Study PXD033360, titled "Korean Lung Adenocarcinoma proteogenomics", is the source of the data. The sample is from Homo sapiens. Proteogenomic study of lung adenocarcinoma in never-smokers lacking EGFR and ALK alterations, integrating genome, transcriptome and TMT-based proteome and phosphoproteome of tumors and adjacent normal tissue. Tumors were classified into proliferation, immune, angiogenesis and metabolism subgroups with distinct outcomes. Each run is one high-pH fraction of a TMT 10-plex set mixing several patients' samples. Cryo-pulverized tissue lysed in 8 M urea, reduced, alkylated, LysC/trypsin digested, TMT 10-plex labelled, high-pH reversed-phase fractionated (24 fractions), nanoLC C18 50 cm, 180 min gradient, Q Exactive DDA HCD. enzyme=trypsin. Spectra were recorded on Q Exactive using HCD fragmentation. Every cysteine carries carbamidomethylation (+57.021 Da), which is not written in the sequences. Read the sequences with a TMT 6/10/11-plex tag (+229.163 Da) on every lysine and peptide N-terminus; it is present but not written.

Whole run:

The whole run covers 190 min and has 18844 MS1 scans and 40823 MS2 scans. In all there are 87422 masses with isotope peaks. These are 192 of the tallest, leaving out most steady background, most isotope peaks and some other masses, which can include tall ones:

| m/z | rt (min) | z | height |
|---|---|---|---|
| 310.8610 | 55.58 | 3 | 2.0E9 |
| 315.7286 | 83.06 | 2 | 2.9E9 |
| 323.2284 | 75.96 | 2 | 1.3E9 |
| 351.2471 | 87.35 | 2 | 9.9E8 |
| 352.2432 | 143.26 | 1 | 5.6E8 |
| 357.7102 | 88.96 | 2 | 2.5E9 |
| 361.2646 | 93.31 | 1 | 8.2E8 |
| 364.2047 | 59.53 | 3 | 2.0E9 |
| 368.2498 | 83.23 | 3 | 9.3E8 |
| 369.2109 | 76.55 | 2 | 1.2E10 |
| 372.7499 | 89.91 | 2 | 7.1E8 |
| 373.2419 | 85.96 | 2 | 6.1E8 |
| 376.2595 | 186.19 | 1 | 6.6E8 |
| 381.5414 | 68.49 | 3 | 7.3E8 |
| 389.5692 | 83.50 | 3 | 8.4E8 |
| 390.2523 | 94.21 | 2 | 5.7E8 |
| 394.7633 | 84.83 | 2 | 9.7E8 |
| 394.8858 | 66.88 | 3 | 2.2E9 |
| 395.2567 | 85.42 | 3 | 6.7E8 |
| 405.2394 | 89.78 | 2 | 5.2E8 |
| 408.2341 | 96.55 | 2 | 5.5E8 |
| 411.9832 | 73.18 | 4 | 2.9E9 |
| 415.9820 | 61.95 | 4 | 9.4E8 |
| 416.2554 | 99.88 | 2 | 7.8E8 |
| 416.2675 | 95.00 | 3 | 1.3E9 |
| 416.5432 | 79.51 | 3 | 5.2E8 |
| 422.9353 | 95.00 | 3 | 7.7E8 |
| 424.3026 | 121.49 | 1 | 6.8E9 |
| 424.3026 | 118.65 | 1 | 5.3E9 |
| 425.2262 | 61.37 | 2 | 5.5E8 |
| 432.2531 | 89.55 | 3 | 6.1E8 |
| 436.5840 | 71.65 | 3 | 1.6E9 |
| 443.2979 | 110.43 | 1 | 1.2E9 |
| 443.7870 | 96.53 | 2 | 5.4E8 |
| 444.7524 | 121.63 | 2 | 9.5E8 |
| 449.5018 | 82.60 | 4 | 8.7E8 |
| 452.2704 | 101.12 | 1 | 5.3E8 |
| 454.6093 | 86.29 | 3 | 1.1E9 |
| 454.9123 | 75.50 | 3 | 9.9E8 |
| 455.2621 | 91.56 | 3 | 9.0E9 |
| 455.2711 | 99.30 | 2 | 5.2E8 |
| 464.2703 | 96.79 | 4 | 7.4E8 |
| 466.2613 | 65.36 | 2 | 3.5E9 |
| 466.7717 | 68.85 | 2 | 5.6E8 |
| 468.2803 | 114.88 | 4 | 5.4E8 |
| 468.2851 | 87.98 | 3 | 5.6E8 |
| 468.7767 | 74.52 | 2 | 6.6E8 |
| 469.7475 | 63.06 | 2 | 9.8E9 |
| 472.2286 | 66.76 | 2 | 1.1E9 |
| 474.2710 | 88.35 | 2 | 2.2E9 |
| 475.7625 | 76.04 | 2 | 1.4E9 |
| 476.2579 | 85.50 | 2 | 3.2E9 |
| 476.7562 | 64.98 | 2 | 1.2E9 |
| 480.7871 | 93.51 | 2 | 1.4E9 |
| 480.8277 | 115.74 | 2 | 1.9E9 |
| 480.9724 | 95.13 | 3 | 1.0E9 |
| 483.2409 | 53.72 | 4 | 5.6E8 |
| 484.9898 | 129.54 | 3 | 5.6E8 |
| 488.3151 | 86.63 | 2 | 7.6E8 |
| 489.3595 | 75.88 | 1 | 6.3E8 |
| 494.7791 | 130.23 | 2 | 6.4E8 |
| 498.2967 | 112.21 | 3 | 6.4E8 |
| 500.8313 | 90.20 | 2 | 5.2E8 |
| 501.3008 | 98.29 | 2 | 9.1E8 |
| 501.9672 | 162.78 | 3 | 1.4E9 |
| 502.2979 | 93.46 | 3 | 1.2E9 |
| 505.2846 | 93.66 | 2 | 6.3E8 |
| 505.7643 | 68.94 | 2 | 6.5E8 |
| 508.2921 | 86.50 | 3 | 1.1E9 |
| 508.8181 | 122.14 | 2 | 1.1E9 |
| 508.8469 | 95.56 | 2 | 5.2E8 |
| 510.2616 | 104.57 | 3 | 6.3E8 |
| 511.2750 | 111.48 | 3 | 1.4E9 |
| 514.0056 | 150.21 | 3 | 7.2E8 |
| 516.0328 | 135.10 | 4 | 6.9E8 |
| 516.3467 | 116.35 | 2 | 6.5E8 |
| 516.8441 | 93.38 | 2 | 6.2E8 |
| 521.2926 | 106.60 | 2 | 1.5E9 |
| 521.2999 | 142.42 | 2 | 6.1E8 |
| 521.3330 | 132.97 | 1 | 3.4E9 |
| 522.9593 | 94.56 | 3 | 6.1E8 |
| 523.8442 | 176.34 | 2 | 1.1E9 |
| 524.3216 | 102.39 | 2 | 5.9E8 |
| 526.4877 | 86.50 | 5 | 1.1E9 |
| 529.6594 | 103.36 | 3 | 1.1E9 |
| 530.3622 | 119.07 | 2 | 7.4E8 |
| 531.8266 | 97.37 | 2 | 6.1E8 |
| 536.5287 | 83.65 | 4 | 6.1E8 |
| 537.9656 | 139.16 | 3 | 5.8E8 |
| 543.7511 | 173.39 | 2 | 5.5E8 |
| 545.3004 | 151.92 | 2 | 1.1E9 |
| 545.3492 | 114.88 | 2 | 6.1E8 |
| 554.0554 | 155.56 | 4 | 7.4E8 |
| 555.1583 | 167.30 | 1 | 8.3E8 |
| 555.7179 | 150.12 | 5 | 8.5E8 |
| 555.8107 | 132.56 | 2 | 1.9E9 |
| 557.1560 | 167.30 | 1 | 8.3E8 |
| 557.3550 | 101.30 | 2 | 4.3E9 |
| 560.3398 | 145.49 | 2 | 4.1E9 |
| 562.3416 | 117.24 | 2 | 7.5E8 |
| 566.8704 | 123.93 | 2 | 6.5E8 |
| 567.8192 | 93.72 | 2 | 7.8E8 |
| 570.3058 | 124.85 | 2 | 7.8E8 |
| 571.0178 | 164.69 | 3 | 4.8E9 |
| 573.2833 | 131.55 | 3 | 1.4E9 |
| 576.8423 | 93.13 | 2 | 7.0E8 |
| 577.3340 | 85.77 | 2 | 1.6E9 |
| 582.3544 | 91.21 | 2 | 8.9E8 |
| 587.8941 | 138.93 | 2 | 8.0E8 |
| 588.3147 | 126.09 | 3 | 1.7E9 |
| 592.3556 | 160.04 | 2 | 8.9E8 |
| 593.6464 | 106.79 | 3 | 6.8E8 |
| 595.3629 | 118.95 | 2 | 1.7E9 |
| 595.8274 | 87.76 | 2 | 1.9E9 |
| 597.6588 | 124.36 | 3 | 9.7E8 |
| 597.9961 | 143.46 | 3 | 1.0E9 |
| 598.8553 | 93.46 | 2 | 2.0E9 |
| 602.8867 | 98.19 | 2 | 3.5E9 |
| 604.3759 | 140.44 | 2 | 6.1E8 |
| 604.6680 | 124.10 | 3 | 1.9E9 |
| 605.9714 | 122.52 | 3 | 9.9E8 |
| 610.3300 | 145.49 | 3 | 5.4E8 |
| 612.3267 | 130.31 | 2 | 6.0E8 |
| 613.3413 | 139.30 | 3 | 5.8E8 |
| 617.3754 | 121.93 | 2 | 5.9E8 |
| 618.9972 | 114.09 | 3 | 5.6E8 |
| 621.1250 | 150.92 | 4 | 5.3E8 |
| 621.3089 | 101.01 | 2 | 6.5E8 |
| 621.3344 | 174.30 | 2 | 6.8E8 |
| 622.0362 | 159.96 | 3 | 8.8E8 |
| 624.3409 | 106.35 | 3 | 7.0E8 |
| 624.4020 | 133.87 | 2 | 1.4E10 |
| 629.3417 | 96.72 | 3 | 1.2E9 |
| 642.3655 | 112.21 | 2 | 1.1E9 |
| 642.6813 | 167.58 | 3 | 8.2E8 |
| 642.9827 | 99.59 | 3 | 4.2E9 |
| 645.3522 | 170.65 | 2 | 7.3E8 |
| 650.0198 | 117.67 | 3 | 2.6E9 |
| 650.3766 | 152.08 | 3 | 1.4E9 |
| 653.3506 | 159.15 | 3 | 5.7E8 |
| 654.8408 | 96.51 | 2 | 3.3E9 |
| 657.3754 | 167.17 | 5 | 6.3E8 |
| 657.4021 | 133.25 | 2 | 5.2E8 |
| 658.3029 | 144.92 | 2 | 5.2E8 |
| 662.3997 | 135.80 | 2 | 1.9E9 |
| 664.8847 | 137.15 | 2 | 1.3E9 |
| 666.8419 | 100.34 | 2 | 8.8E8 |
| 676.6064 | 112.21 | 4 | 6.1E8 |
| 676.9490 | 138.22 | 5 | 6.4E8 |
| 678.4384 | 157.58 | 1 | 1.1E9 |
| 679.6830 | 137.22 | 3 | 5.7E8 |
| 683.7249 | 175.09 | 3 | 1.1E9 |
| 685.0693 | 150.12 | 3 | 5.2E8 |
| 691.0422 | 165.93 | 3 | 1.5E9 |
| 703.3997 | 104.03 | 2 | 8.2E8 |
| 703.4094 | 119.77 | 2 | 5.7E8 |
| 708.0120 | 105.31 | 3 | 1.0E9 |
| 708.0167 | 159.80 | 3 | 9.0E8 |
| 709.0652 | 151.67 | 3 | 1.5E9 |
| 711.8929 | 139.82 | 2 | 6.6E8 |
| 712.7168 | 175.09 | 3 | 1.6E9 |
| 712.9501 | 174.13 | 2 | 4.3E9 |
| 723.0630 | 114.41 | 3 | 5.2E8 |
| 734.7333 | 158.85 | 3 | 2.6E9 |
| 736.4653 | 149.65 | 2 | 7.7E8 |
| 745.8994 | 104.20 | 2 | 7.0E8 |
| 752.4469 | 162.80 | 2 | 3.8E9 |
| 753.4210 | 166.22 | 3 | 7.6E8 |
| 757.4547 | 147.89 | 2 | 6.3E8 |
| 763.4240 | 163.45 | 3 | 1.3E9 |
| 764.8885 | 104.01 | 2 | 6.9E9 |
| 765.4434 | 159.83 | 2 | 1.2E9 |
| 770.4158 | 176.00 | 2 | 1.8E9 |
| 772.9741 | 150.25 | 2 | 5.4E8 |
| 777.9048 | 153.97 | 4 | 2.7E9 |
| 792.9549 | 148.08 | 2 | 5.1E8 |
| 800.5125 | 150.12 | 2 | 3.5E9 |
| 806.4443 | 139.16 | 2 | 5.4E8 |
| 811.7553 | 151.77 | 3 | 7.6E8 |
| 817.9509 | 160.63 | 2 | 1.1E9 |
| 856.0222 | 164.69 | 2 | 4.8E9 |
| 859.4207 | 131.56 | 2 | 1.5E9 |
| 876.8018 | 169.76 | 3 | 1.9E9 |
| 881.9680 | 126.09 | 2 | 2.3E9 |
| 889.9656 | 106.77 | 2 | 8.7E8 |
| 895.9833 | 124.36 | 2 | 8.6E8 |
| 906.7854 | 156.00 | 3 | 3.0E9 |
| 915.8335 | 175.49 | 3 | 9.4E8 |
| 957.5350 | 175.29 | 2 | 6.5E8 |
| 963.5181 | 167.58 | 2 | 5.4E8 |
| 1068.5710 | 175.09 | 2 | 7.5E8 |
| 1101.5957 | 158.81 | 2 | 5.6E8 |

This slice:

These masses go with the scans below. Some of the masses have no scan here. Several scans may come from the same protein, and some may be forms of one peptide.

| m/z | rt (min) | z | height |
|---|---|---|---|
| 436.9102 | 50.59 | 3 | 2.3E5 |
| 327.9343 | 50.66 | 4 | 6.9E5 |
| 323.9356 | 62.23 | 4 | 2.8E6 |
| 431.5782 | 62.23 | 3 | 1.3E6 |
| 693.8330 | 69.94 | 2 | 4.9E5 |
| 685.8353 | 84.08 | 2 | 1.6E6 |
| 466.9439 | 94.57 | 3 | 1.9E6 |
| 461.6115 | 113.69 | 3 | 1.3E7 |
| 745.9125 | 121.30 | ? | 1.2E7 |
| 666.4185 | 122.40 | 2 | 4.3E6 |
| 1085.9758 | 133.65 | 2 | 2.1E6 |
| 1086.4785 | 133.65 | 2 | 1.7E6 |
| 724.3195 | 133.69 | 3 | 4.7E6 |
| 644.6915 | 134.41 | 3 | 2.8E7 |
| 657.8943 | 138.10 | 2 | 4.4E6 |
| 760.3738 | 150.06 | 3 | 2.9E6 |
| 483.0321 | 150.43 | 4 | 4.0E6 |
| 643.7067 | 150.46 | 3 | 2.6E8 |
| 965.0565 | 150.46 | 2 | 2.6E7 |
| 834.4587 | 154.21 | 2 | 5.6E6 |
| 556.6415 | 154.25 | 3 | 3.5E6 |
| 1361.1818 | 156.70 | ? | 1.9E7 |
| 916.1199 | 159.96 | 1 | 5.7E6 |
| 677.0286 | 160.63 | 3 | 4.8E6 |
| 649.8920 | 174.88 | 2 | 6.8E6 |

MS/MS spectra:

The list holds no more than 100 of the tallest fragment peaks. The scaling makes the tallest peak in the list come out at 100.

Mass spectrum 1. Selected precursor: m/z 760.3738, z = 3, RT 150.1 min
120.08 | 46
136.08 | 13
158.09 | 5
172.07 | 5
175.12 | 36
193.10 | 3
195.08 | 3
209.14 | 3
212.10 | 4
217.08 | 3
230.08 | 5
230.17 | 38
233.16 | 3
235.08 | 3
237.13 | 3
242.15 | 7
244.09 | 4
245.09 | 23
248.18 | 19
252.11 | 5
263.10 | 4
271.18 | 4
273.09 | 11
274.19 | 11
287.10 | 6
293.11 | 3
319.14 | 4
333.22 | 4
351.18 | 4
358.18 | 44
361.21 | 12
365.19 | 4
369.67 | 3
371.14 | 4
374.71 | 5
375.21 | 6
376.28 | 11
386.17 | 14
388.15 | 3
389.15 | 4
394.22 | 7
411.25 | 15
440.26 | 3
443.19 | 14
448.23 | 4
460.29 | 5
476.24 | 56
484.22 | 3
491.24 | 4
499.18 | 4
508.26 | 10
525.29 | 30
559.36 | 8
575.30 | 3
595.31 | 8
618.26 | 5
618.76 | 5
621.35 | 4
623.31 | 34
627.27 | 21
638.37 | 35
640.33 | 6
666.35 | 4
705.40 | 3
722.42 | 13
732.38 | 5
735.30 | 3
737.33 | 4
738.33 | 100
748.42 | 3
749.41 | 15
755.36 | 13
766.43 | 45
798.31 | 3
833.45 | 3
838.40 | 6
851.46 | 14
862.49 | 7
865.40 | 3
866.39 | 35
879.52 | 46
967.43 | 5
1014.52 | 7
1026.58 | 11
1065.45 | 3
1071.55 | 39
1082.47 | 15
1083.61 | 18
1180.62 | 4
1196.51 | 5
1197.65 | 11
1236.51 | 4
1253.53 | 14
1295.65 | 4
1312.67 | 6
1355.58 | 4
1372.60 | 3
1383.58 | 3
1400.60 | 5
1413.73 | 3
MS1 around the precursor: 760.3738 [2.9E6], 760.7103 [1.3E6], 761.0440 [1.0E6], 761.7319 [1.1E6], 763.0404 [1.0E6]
Ions assigned:
738.33  b4
476.24  b2
120.08  imm F
879.52  y7
766.43  y6
230.17  cleaved tag
175.12  y1
866.39  b5
638.37  y5
623.31  b3
525.29  y4
1083.61  y9
1082.47  b7
411.25  y3
749.41  y6-NH3
1253.53  b9
361.21  b1
1197.65  y10
1026.58  y8
274.19  y2
508.26  y4-NH3
595.31  a3
242.15  internal-LQ
394.22  y3-NH3
862.49  y7-NH3
375.21  y6-NH3++
1312.67  y11
287.10  internal-DNG
967.43  b6
1196.51  b8
252.11  internal-NH
158.09  y1-NH3
172.07  internal-NG
230.08  internal-DN
1400.60  b10
621.35  y5-NH3
333.22  a1
244.09  internal-DQ
263.10  internal-DF
1295.65  y11-NH3
1236.51  b9-NH3
1180.62  y10-NH3
319.14  internal-NGF
351.18  internal-NHV
365.19  internal-LNH
440.26  y7++
1383.58  b10-NH3
237.13  internal-HV
217.08  internal-TD
388.15  internal-TDNG
1065.45  b7-NH3
209.14  internal-HV-CO
1413.73  y12
1372.60  a10
Candidate sequences: {"MDFDQTDNGFLQLNHVR": "99%"}
Protein: Peroxisomal acyl-coenzyme A oxidase 2 (ACOX2, Q99424)

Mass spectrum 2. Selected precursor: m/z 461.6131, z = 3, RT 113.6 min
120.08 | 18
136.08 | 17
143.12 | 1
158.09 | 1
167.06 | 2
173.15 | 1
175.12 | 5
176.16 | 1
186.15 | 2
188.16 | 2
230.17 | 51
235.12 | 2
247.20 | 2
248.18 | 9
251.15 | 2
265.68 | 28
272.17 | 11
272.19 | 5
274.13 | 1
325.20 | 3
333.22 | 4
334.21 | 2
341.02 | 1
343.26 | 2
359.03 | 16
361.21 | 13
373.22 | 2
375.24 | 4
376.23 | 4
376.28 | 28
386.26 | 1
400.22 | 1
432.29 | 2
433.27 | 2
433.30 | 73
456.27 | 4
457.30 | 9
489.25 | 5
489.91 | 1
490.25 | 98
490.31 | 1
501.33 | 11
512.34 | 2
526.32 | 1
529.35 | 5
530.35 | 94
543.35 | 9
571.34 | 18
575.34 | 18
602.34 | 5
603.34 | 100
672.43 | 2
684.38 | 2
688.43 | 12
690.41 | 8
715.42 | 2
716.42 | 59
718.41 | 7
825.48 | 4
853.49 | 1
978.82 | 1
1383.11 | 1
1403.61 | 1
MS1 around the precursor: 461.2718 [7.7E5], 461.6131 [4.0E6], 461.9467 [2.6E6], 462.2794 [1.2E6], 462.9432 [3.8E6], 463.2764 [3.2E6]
Ions assigned:
603.34  b3
490.25  b2
530.35  y3
433.30  y2
716.42  b4
230.17  cleaved tag
265.68  y3++
376.28  y1
575.34  a3
361.21  b1
688.43  a4
333.22  a1
825.48  a5
235.12  internal-HP
334.21  y4++
251.15  internal-LH
512.34  y3-H2O
853.49  b5
Candidate sequences: {"MEILHPGK": "99%"}
Protein: Complement component C6 (C6, P13671)

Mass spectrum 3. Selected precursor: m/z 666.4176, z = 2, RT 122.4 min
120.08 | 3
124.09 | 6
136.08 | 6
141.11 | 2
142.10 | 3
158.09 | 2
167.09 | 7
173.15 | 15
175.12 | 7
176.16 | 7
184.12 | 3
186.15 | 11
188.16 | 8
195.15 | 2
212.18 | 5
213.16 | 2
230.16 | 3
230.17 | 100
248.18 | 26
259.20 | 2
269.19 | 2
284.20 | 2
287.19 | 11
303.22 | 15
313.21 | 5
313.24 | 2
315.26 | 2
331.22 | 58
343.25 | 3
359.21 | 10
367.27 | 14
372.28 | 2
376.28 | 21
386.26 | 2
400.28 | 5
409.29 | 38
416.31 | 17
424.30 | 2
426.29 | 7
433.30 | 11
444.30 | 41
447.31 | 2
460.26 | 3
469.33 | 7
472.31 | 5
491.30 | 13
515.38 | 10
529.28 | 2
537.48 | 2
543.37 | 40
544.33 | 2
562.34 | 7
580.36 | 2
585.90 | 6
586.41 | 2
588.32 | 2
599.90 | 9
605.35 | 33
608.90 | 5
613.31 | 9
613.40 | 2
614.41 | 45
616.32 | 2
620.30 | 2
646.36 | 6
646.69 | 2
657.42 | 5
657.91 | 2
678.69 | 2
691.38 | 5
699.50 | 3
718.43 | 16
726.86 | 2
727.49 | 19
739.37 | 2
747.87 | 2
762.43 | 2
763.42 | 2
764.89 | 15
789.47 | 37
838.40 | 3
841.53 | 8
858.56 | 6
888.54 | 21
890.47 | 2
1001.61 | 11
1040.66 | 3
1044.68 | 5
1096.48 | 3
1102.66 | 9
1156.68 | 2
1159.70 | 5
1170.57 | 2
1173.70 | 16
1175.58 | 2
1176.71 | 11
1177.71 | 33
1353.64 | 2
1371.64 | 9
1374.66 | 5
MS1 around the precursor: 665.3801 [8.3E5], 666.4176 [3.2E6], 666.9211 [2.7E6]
Ions assigned:
230.17  cleaved tag
331.22  b1
614.41  b4
444.30  b2
543.37  b3
789.47  y5
605.35  y3
888.54  y6
727.49  b5
416.31  a2
718.43  y4
303.22  a1
491.30  y2
1001.61  y7
515.38  a3
599.90  b7++
841.53  b6
426.29  b2-H2O
657.42  p-H2O++
472.31  internal-NK
699.50  a5
588.32  y3-NH3
284.20  internal-IVA
657.91  p-NH3++
213.16  internal-IV
586.41  a4
Candidate sequences: {"TIVAINKD": "99%"}
Protein: Electron transfer flavoprotein subunit alpha, mitochondrial (ETFA, P13804)

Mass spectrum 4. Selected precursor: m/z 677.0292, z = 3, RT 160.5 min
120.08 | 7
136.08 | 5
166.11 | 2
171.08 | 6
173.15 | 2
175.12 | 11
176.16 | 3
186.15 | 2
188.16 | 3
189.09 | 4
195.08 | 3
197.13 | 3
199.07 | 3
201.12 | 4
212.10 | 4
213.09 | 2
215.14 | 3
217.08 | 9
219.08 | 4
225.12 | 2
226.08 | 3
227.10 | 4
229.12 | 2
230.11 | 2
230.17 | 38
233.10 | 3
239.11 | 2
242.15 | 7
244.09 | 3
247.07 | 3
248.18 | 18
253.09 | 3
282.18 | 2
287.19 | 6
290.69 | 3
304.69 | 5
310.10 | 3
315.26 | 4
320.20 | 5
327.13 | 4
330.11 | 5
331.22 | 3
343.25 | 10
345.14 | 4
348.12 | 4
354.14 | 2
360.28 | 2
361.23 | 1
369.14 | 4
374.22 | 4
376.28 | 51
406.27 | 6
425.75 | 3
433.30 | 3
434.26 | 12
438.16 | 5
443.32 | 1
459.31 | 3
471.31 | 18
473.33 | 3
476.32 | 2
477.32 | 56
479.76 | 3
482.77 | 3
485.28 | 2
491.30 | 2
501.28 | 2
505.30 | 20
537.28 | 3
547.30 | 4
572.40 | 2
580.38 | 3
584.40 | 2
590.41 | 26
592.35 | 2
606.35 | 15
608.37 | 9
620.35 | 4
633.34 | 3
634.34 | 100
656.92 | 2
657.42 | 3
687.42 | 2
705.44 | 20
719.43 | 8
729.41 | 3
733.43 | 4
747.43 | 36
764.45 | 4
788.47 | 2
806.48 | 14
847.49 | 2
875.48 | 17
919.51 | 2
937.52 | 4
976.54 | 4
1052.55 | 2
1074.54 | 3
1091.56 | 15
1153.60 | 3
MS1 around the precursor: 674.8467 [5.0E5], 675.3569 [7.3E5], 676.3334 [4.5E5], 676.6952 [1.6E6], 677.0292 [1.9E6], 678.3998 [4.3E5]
Ions assigned:
634.34  b4
477.32  y2
376.28  y1
230.17  cleaved tag
747.43  b5
590.41  y3
505.30  b3
705.44  y4
875.48  b6
1091.56  b8
606.35  a4
806.48  y5
434.26  b2
217.08  internal-TD
719.43  a5
242.15  internal-LQ
120.08  imm F
406.27  a2
287.19  b1
330.11  internal-TDM-H2O
327.13  internal-QTD-H2O
201.12  internal-DL-CO
937.52  y6
219.08  internal-DM-CO
212.10  internal-QT-H2O
348.12  internal-TDM
345.14  internal-QTD
189.09  internal-TD-CO
976.54  b7
215.14  internal-LT
197.13  internal-LT-H2O
1074.54  b8-NH3
1153.60  y8
247.07  internal-DM
233.10  internal-MT
199.07  internal-TD-H2O
459.31  y2-H2O
729.41  b5-H2O
847.49  a6
572.40  y3-H2O
1052.55  y7
788.47  y5-H2O
687.42  y4-H2O
230.11  internal-QT
229.12  internal-DL
919.51  y6-H2O
Candidate sequences: {"GFAELQTDMTDLTK as its M+1 isotope": "99%"}
Protein: Plexin-D1 (PLXND1, Q9Y4D7)

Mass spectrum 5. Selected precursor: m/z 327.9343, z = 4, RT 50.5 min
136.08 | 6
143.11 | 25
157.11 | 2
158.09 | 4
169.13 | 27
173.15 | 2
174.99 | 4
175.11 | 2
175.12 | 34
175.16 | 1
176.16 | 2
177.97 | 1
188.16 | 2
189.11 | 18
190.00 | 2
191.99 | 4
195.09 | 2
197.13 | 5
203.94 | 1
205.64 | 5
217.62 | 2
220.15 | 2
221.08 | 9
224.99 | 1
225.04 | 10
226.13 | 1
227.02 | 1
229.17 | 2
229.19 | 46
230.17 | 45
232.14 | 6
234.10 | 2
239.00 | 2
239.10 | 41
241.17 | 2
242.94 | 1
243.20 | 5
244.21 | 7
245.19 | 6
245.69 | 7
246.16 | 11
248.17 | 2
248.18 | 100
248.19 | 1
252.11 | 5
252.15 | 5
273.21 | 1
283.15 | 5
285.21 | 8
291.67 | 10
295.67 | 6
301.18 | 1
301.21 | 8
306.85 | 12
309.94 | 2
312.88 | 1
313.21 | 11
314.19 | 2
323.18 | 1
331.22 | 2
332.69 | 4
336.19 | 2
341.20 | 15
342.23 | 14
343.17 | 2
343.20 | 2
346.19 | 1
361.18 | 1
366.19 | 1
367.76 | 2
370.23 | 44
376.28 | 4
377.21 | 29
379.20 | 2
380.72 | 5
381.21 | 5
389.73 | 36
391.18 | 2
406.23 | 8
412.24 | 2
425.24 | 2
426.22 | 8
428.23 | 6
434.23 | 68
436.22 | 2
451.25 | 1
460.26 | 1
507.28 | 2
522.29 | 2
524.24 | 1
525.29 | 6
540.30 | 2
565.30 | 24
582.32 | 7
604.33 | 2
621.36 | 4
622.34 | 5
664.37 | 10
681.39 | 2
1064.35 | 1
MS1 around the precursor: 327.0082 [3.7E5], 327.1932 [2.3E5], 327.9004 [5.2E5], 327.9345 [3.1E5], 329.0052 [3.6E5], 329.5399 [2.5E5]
Ions assigned:
434.23  b2
230.17  cleaved tag
370.23  b2-CH4SO
389.73  y7++
175.12  y1
377.21  b1
565.30  y5-NH3
341.20  y6++
313.21  y2-H2O
291.67  y5++
664.37  y6-NH3
406.23  a2
582.32  y5
252.11  internal-GGH
283.15  y5-NH3++
381.21  y7-NH3++
158.09  y1-NH3
332.69  y6-NH3++
681.39  y6
157.11  y1-H2O
331.22  y2
604.33  internal-PVGGHR
314.19  y2-NH3
226.13  y3-NH3++
451.25  y3-NH3
Candidate sequences: {"M[+15.9949]GPPVGGHRR": "99%"}
Protein: Heterogeneous nuclear ribonucleoprotein L (HNRNPL, P14866)

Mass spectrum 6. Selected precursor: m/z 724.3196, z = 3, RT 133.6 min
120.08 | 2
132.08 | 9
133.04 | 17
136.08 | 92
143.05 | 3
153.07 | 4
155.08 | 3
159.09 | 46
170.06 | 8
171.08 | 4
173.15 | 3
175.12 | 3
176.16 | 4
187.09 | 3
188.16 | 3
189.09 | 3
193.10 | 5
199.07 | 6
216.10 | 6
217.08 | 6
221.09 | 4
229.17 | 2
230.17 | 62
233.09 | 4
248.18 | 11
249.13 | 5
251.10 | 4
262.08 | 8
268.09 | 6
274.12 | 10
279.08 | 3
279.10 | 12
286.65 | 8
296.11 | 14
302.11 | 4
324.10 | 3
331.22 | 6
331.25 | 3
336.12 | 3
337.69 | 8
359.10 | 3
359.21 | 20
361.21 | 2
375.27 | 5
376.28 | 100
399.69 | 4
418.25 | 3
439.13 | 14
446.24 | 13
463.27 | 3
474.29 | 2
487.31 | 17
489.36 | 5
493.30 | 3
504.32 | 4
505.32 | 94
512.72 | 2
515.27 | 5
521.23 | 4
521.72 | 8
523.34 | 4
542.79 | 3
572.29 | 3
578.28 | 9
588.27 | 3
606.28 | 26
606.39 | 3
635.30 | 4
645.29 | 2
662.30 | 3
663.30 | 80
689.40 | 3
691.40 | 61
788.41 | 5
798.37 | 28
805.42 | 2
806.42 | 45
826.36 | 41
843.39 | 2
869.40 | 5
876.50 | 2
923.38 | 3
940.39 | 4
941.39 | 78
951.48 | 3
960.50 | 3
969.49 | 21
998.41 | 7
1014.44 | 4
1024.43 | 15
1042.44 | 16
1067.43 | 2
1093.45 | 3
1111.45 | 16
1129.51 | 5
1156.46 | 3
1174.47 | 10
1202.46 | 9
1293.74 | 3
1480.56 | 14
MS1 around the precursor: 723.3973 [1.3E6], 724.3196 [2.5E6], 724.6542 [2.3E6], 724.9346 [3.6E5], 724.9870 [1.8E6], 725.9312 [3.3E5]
Ions assigned:
376.28  y1
505.32  y2
136.08  imm Y
663.30  b4
941.39  b6
230.17  cleaved tag
691.40  y3
159.09  imm W
806.42  y4
826.36  b5
798.37  a5
606.28  b3
969.49  y5
359.21  b1
487.31  y2-H2O
133.04  imm C(cam)
1042.44  b7
1024.43  b7-H2O
1480.56  b10
296.11  internal-CY-CO
439.13  internal-CYD
446.24  b2
279.10  internal-YD
274.12  internal-DW-CO
1174.47  a8
578.28  a3
1202.46  b8
337.69  y3-NH3++
262.08  internal-TC
217.08  internal-DT
331.22  a1
199.07  internal-DT-H2O
193.10  internal-GY-CO
788.41  y4-H2O
1129.51  y6
635.30  a4
221.09  internal-GY
1014.44  a7
251.10  internal-YD-CO
302.11  internal-DW
324.10  internal-CY
336.12  internal-GYD
588.27  b3-H2O
923.38  b6-H2O
951.48  y5-H2O
418.25  a2
189.09  internal-DT-CO
645.29  b4-H2O
Candidate sequences: {"ESCGYDTCYDWEK": "99%"}
Protein: Complement component C6 (C6, P13671)

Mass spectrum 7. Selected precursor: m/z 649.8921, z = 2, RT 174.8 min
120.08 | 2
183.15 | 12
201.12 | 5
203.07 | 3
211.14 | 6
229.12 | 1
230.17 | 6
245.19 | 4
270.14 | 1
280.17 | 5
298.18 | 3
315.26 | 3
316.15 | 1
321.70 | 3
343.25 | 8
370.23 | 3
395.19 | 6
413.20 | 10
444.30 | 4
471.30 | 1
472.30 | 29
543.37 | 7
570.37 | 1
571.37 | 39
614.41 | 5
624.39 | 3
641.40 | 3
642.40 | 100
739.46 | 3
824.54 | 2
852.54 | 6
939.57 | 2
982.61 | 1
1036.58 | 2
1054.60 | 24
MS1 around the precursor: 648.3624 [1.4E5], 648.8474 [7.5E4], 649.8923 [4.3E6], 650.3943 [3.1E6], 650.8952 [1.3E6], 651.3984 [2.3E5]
Ions assigned:
642.40  b4
571.37  b3
472.30  b2
1054.60  b8
183.15  internal-PI-CO
413.20  internal-PISD
343.25  b1
543.37  a3
852.54  b6
230.17  cleaved tag
211.14  internal-PI
280.17  internal-PIS-H2O
201.12  internal-IS
614.41  a4
444.30  a2
245.19  y2
298.18  internal-PIS
739.46  b5
624.39  b4-H2O
203.07  internal-SD
315.26  a1
824.54  a6
939.57  b7
1036.58  b8-H2O
229.12  internal-EV
316.15  internal-ISD
Candidate sequences: {"LEVAPISDII": "99%"}
Protein: Electron transfer flavoprotein subunit alpha, mitochondrial (ETFA, P13804)

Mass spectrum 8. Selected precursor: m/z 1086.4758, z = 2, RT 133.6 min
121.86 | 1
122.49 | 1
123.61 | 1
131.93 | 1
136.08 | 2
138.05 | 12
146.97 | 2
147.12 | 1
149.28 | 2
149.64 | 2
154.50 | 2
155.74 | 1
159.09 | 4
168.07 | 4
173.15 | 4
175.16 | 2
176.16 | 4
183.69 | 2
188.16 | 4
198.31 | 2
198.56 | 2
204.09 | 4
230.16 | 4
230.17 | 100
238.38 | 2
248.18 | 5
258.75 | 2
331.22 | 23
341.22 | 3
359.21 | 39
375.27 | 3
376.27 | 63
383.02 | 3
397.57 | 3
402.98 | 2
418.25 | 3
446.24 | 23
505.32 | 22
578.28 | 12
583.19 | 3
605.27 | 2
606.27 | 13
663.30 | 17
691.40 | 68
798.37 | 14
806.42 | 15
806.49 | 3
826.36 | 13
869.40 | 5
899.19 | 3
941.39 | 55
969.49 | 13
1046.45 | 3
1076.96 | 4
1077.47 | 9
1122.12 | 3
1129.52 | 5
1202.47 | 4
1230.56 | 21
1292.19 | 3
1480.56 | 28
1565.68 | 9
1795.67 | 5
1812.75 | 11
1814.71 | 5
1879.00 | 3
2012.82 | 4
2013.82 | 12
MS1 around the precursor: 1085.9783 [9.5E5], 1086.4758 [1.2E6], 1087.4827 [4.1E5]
Ions assigned:
230.17  cleaved tag
691.40  y3
376.27  y1
941.39  b6
359.21  b1
1480.56  b10
446.24  b2
331.22  a1
505.32  y2
1230.56  y7
663.30  b4
806.42  y4
798.37  a5
969.49  y5
826.36  b5
606.27  b3
578.28  a3
1812.75  y12
1077.47  p-NH3++
1565.68  y10
1129.52  y6
1795.67  b12
1076.96  p-H2O++
1202.47  b8
159.09  imm W
418.25  a2
136.08  imm Y
Candidate sequences: {"ESCGYDTCYDWEK as its M+1 isotope": "99%"}
Protein: Complement component C6 (C6, P13671)

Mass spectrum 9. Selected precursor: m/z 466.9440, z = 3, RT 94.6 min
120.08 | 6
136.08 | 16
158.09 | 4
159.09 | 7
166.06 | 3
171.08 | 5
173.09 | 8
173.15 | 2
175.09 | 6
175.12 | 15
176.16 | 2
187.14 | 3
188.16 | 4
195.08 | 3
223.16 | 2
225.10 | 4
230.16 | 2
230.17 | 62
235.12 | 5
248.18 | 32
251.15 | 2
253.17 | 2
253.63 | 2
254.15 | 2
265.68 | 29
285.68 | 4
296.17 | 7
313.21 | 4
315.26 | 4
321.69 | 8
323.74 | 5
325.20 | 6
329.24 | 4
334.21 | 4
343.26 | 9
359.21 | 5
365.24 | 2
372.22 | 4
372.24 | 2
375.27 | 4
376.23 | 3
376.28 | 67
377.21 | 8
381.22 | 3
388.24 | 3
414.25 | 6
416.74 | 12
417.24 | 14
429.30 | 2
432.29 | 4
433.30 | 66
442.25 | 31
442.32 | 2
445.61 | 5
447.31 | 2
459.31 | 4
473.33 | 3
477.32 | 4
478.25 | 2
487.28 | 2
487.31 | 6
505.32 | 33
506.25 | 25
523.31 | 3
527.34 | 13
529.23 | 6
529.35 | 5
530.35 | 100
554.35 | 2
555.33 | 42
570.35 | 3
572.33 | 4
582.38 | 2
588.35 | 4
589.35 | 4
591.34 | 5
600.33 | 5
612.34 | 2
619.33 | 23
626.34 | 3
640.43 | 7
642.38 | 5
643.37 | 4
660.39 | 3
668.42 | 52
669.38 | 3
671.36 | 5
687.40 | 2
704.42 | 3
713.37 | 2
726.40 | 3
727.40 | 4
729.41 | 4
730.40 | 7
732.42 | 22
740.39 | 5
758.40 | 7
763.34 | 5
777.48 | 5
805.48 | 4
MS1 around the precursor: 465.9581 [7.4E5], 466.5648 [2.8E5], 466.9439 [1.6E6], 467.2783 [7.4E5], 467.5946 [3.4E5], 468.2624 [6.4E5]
Relative to scan 2, this peptide measures about 15.99 Da heavier. Recurring here: that scan's y1, y2, y3, y3++ and y4++. Moved by the same mass: scan 2's b1 to 377.21, b2 to 506.25, b3 to 619.33, b4 to 732.42.
Ions assigned:
530.35  y3
376.28  y1
433.30  y2
230.17  cleaved tag
668.42  b4-CH4SO
555.33  b3-CH4SO
442.25  b2-CH4SO
265.68  y3++
506.25  b2
619.33  b3
732.42  b4
377.21  b1
445.61  p-CH4SO+++
591.34  a3
334.21  y4++
805.48  b5-CH4SO
704.42  a4
478.25  a2
Candidate sequences: {"M[+15.9949]EILHPGK": "99%"}
Protein: Complement component C6 (C6, P13671)

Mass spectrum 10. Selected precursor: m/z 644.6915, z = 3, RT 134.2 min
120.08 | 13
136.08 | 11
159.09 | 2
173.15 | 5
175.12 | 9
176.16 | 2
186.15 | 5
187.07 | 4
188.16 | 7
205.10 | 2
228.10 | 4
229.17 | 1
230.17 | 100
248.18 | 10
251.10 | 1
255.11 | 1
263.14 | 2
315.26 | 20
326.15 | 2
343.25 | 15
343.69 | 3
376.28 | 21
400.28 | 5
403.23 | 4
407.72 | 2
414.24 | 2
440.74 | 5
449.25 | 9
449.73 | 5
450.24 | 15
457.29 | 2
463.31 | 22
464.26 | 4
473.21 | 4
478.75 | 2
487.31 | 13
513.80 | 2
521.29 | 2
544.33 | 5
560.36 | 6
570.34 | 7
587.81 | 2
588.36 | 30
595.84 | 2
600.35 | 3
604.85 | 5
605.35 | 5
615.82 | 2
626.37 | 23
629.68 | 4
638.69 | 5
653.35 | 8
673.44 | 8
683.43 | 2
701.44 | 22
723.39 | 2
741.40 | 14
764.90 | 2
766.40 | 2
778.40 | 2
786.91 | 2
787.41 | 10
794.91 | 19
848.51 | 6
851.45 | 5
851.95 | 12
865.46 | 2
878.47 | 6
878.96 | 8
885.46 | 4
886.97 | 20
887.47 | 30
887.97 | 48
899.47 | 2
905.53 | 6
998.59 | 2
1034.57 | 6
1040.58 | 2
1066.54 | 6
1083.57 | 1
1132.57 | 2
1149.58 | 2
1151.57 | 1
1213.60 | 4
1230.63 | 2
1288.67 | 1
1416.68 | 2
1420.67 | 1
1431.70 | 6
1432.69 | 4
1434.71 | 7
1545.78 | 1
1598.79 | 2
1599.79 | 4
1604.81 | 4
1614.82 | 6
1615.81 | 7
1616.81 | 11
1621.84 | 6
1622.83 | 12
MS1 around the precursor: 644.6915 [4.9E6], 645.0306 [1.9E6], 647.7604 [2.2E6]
Ions assigned:
230.17  cleaved tag
588.36  b4
626.37  y3
463.31  y2
701.44  b5
376.28  y1
315.26  a1
794.91  y12++
343.25  b1
741.40  y4
120.08  imm F
487.31  b3
136.08  imm Y
449.25  y5++
673.44  a5
653.35  b10++
570.34  b4-H2O
1066.54  y7-NH3
905.53  b7
1034.57  b8
848.51  b6
560.36  a4
440.74  y5-NH3++
400.28  b2
1213.60  y8-NH3
683.43  b5-H2O
1230.63  y8
766.40  y11++
778.40  b12++
615.82  y8++
595.84  b9++
723.39  y4-H2O
1083.57  y7
1288.67  b10-NH3
Candidate sequences: {"IGSTIFGERDYSK as its M+1 isotope": "99%"}
Protein: Pyridoxal phosphate homeostasis protein (PLPBP, O94903)

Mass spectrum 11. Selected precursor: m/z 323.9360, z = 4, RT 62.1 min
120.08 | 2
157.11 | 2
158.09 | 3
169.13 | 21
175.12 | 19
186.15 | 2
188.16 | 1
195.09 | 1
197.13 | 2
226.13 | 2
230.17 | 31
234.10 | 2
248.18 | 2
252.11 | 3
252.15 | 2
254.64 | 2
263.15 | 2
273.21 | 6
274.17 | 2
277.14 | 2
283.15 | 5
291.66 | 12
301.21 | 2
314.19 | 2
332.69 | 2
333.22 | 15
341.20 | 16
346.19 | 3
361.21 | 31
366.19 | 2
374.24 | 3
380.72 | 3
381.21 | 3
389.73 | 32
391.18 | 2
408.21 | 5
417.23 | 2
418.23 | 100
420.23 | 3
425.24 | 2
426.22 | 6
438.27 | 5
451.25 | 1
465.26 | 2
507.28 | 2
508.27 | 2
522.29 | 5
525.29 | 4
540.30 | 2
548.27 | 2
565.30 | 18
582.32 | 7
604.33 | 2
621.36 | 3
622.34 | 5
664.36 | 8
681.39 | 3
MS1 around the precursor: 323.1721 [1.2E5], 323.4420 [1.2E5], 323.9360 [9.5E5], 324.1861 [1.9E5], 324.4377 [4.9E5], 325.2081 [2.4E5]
Against scan 5, the neutral mass is about 15.99 Da lighter. The peaks in common include that scan's y1, y5, y5++, y6, y6++ and y7++. Moved by the same mass: that scan's b1 to 361.21, b2 to 418.23.
Ions assigned:
418.23  b2
389.73  y7++
361.21  b1
230.17  cleaved tag
169.13  internal-PV-CO
175.12  y1
565.30  y5-NH3
341.20  y6++
333.22  a1
291.66  y5++
664.36  y6-NH3
582.32  y5
283.15  y5-NH3++
408.21  internal-GGHR
381.21  y7-NH3++
681.39  y6
252.11  internal-GGH
158.09  y1-NH3
226.13  y3-NH3++
197.13  internal-PV
314.19  y2-NH3
604.33  internal-PVGGHR
332.69  y6-NH3++
157.11  y1-H2O
254.64  y4-NH3++
508.27  y4-NH3
263.15  y4++
451.25  y3-NH3
195.09  internal-GH
Candidate sequences: {"MGPPVGGHRR": "99%"}
Protein: Heterogeneous nuclear ribonucleoprotein L (HNRNPL, P14866)

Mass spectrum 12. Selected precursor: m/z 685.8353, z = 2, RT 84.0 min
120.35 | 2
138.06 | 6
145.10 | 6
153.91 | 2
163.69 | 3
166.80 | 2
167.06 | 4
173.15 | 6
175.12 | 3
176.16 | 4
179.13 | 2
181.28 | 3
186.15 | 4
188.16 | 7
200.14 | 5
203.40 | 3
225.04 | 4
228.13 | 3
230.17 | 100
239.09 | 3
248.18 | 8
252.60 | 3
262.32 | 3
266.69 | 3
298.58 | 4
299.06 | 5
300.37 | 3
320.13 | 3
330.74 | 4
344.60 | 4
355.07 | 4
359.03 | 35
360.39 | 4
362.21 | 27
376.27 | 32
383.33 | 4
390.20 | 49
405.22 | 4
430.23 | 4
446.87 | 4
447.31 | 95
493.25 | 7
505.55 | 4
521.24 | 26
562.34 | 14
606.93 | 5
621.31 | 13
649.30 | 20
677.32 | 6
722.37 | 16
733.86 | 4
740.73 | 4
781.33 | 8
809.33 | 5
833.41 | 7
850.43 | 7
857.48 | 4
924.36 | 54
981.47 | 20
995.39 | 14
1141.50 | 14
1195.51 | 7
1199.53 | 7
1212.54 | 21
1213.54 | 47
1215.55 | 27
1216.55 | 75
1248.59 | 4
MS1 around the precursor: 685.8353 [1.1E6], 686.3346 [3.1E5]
Ions assigned:
230.17  cleaved tag
447.31  y2
924.36  b5
390.20  b1
376.27  y1
362.21  a1
521.24  b2
649.30  b3
981.47  y6
722.37  y4
562.34  y3
995.39  b6
621.31  a3
781.33  a4
833.41  y5-NH3
493.25  a2
850.43  y5
677.32  p-NH3++
809.33  b4
Candidate sequences: {"CMQCDAK": "99%"}
Protein: Zinc finger FYVE domain-containing protein 21 (ZFYVE21, Q9BQ24)

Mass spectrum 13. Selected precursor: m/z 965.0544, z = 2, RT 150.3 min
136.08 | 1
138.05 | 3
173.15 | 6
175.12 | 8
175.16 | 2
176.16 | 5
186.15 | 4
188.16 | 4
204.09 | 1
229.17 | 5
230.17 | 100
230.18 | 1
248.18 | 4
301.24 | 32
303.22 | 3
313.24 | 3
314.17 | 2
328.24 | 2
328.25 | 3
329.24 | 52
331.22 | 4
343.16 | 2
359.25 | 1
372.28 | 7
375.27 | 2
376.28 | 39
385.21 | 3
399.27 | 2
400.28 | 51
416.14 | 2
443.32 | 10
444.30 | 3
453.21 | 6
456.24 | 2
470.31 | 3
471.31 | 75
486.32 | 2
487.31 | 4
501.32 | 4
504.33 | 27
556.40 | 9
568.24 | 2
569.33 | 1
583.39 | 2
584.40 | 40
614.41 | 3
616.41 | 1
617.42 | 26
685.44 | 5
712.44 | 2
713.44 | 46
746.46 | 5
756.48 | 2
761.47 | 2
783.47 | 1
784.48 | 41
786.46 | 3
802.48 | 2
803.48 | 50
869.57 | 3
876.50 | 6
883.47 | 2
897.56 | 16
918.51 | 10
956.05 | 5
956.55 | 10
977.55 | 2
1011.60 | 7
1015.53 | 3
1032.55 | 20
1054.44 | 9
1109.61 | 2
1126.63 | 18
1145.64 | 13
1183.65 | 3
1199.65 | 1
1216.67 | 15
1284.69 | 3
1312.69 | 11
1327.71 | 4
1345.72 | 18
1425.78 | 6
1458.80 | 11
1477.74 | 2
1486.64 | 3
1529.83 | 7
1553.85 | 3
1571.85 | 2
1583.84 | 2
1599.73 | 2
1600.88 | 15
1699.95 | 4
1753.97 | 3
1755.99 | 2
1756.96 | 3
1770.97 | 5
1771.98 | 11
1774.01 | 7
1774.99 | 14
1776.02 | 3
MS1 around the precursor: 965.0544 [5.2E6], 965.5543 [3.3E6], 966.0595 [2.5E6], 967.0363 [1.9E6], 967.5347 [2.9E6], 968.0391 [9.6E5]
Ions assigned:
230.17  cleaved tag
471.31  b3
329.24  b1
400.28  b2
803.48  y5
713.44  b5
784.48  b6
584.40  b4
376.28  y1
301.24  a1
504.33  y2
617.42  y3
1032.55  y7
1126.63  b9
1345.72  y10
897.56  b7
1216.67  y9
1600.88  y13
1145.64  y8
1458.80  y11
1312.69  b11
918.51  y6
443.32  a3
956.55  p-NH3++
556.40  a4
372.28  a2
1011.60  b8
1529.83  y12
1425.78  b12
746.46  y4
685.44  a5
956.05  p-H2O++
487.31  y2-NH3
1327.71  y10-H2O
1183.65  b10
1553.85  b13
385.21  internal-AAIE
786.46  y5-NH3
869.57  a7
1284.69  a11
1015.53  y7-NH3
486.32  y2-H2O
416.14  internal-NDGE
1583.84  y13-NH3
756.48  a6
314.17  internal-AIE
343.16  internal-LND
1109.61  b9-NH3
359.25  y1-NH3
1199.65  y9-NH3
Candidate sequences: {"VAAIEALNDGELQK": "99%"}
Protein: Hsc70-interacting protein (ST13, P50502) (or a close relative)

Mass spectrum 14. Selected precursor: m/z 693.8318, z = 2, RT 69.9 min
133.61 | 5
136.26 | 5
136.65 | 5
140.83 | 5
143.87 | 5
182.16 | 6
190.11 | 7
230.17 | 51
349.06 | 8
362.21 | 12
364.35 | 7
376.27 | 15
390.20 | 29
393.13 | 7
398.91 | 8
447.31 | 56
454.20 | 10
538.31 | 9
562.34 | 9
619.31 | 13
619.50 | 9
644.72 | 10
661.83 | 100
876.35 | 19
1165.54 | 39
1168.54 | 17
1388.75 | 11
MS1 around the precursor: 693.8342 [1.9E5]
Compared with scan 12, the neutral mass is about 15.99 Da heavier. The peaks in common include scan 12's b1, y1, y2 and y3.
Ions assigned:
661.83  p-CH4SO++
447.31  y2
230.17  cleaved tag
390.20  b1
876.35  b5-CH4SO
376.27  y1
362.21  a1
562.34  y3
Candidate sequences: {"CM[+15.9949]QCDAK": "98%"}
Protein: Zinc finger FYVE domain-containing protein 21 (ZFYVE21, Q9BQ24)

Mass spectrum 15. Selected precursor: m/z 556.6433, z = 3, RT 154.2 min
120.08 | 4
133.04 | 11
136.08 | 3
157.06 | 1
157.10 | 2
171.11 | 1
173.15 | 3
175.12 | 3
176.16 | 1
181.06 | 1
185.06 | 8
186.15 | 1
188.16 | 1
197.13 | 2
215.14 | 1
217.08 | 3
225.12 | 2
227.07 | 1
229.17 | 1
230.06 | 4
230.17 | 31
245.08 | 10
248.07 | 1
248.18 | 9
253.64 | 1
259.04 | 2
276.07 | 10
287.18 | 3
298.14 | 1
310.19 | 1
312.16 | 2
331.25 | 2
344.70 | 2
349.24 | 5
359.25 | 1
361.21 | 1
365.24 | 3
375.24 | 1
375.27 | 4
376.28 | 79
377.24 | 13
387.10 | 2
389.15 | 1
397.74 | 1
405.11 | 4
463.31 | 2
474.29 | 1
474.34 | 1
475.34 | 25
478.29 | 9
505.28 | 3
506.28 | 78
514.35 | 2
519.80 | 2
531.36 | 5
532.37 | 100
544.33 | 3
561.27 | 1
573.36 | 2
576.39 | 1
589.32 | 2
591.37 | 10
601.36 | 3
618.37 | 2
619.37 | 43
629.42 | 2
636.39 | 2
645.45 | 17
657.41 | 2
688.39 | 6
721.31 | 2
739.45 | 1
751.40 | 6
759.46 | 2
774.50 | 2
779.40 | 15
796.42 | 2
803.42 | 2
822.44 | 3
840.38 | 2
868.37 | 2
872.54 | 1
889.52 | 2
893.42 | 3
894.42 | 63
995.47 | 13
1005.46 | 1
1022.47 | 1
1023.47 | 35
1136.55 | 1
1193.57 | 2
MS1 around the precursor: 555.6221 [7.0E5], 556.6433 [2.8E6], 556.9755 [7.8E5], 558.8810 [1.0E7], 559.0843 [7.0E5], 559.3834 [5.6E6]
Ions assigned:
532.37  y3
376.28  y1
506.28  b2
894.42  b5
619.37  b3
1023.47  b6
230.17  cleaved tag
475.34  y2
645.45  y4
779.40  b4
377.24  b1
995.47  a6
133.04  imm C(cam)
591.37  a3
245.08  internal-DE
276.07  internal-CD
478.29  a2
751.40  a4
349.24  a1
405.11  internal-CDE
120.08  imm F
601.36  b3-H2O
217.08  internal-DE-CO
1193.57  b8
387.10  internal-CDE-H2O
774.50  y5
514.35  y3-H2O
889.52  y6
157.10  internal-GV
1136.55  b7
171.11  internal-LG
248.07  internal-CD-CO
227.07  internal-DE-H2O
359.25  y1-NH3
389.15  internal-ICD
1005.46  b6-H2O
Candidate sequences: {"FEICDELGVK": "99%"}
Protein: Heterogeneous nuclear ribonucleoprotein L (HNRNPL, P14866)

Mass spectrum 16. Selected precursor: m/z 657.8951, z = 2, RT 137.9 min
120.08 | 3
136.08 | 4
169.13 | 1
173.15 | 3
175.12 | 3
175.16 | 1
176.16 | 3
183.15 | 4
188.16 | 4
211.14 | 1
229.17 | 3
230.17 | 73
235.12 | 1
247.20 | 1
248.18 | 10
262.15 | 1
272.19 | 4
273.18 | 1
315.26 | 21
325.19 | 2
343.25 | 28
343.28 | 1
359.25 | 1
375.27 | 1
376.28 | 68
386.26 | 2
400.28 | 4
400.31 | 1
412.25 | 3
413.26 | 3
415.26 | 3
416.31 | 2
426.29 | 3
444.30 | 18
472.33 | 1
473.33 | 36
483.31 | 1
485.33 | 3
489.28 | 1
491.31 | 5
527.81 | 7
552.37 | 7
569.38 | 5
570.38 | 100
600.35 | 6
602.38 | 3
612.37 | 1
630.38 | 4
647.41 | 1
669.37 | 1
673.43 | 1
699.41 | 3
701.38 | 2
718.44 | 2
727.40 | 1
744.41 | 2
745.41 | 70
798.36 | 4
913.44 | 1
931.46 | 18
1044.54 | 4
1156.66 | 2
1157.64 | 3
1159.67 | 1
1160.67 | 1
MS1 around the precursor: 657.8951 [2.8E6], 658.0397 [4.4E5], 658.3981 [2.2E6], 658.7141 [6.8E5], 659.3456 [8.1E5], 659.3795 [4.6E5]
Ions assigned:
570.38  y3
230.17  cleaved tag
745.41  b4
376.28  y1
473.33  y2
343.25  b1
315.26  a1
444.30  b2
552.37  y3-H2O
630.38  b3
602.38  a3
426.29  b2-H2O
416.31  a2
727.40  b4-H2O
612.37  b3-H2O
359.25  y1-NH3
Candidate sequences: {"ITWDPPK": "50%", "LTWDPPK": "50%"}
The I/L forms fit the peaks equally well.
Protein: Fibronectin type-III domain-containing protein 3A (FNDC3A, Q9Y2H6) (or a close relative)

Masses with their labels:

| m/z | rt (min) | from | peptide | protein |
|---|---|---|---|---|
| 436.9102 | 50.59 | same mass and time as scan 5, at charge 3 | M[+15.9949]GPPVGGHRR | HNRNPL |
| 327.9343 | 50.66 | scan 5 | M[+15.9949]GPPVGGHRR | HNRNPL |
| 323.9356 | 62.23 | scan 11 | MGPPVGGHRR | HNRNPL |
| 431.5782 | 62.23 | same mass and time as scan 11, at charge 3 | MGPPVGGHRR | HNRNPL |
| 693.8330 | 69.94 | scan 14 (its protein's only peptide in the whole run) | CM[+15.9949]QCDAK | ZFYVE21 (rests on one peptide) |
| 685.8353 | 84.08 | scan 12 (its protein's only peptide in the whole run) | CMQCDAK | ZFYVE21 (rests on one peptide) |
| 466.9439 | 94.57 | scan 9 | M[+15.9949]EILHPGK | C6 |
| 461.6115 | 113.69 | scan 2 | MEILHPGK | C6 |
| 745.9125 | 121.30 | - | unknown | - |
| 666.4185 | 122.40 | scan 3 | TIVAINKD | ETFA |
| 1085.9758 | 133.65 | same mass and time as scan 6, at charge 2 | ESCGYDTCYDWEK | C6 |
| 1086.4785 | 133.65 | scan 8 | ESCGYDTCYDWEK as its M+1 isotope | C6 |
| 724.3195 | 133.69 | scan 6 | ESCGYDTCYDWEK | C6 |
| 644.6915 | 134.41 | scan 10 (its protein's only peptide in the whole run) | IGSTIFGERDYSK as its M+1 isotope | PLPBP (rests on one peptide) |
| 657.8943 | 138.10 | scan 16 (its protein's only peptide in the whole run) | ITWDPPK (I or L uncertain) | FNDC3A (or a close relative) (rests on one peptide) |
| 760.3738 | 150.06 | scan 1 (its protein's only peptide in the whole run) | MDFDQTDNGFLQLNHVR | ACOX2 (rests on one peptide) |
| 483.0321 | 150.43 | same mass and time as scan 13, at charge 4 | VAAIEALNDGELQK | ST13 (or a close relative) |
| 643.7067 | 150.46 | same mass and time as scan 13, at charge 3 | VAAIEALNDGELQK | ST13 (or a close relative) |
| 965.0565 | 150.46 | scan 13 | VAAIEALNDGELQK | ST13 (or a close relative) |
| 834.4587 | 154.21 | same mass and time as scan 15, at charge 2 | FEICDELGVK | HNRNPL |
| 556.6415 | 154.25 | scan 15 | FEICDELGVK | HNRNPL |
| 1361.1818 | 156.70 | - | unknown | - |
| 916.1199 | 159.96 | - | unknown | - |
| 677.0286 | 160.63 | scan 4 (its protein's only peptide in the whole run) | GFAELQTDMTDLTK as its M+1 isotope | PLXND1 (rests on one peptide) |
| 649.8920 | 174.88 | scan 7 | LEVAPISDII | ETFA |

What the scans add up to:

- Scans 2, 6, 8 and 9: 2 peptides of Complement component C6 (C6, P13671). These scans cover residues 860-872 and 924-931 of its 934 residues.
- Scans 3 and 7: 2 peptides of Electron transfer flavoprotein subunit alpha, mitochondrial (ETFA, P13804). These scans cover residues 127-136 and 295-302 of its 333 residues.
- Scans 5, 11 and 15: 2 peptides of Heterogeneous nuclear ribonucleoprotein L (HNRNPL, P14866). These scans cover residues 345-354 and 518-527 of its 589 residues.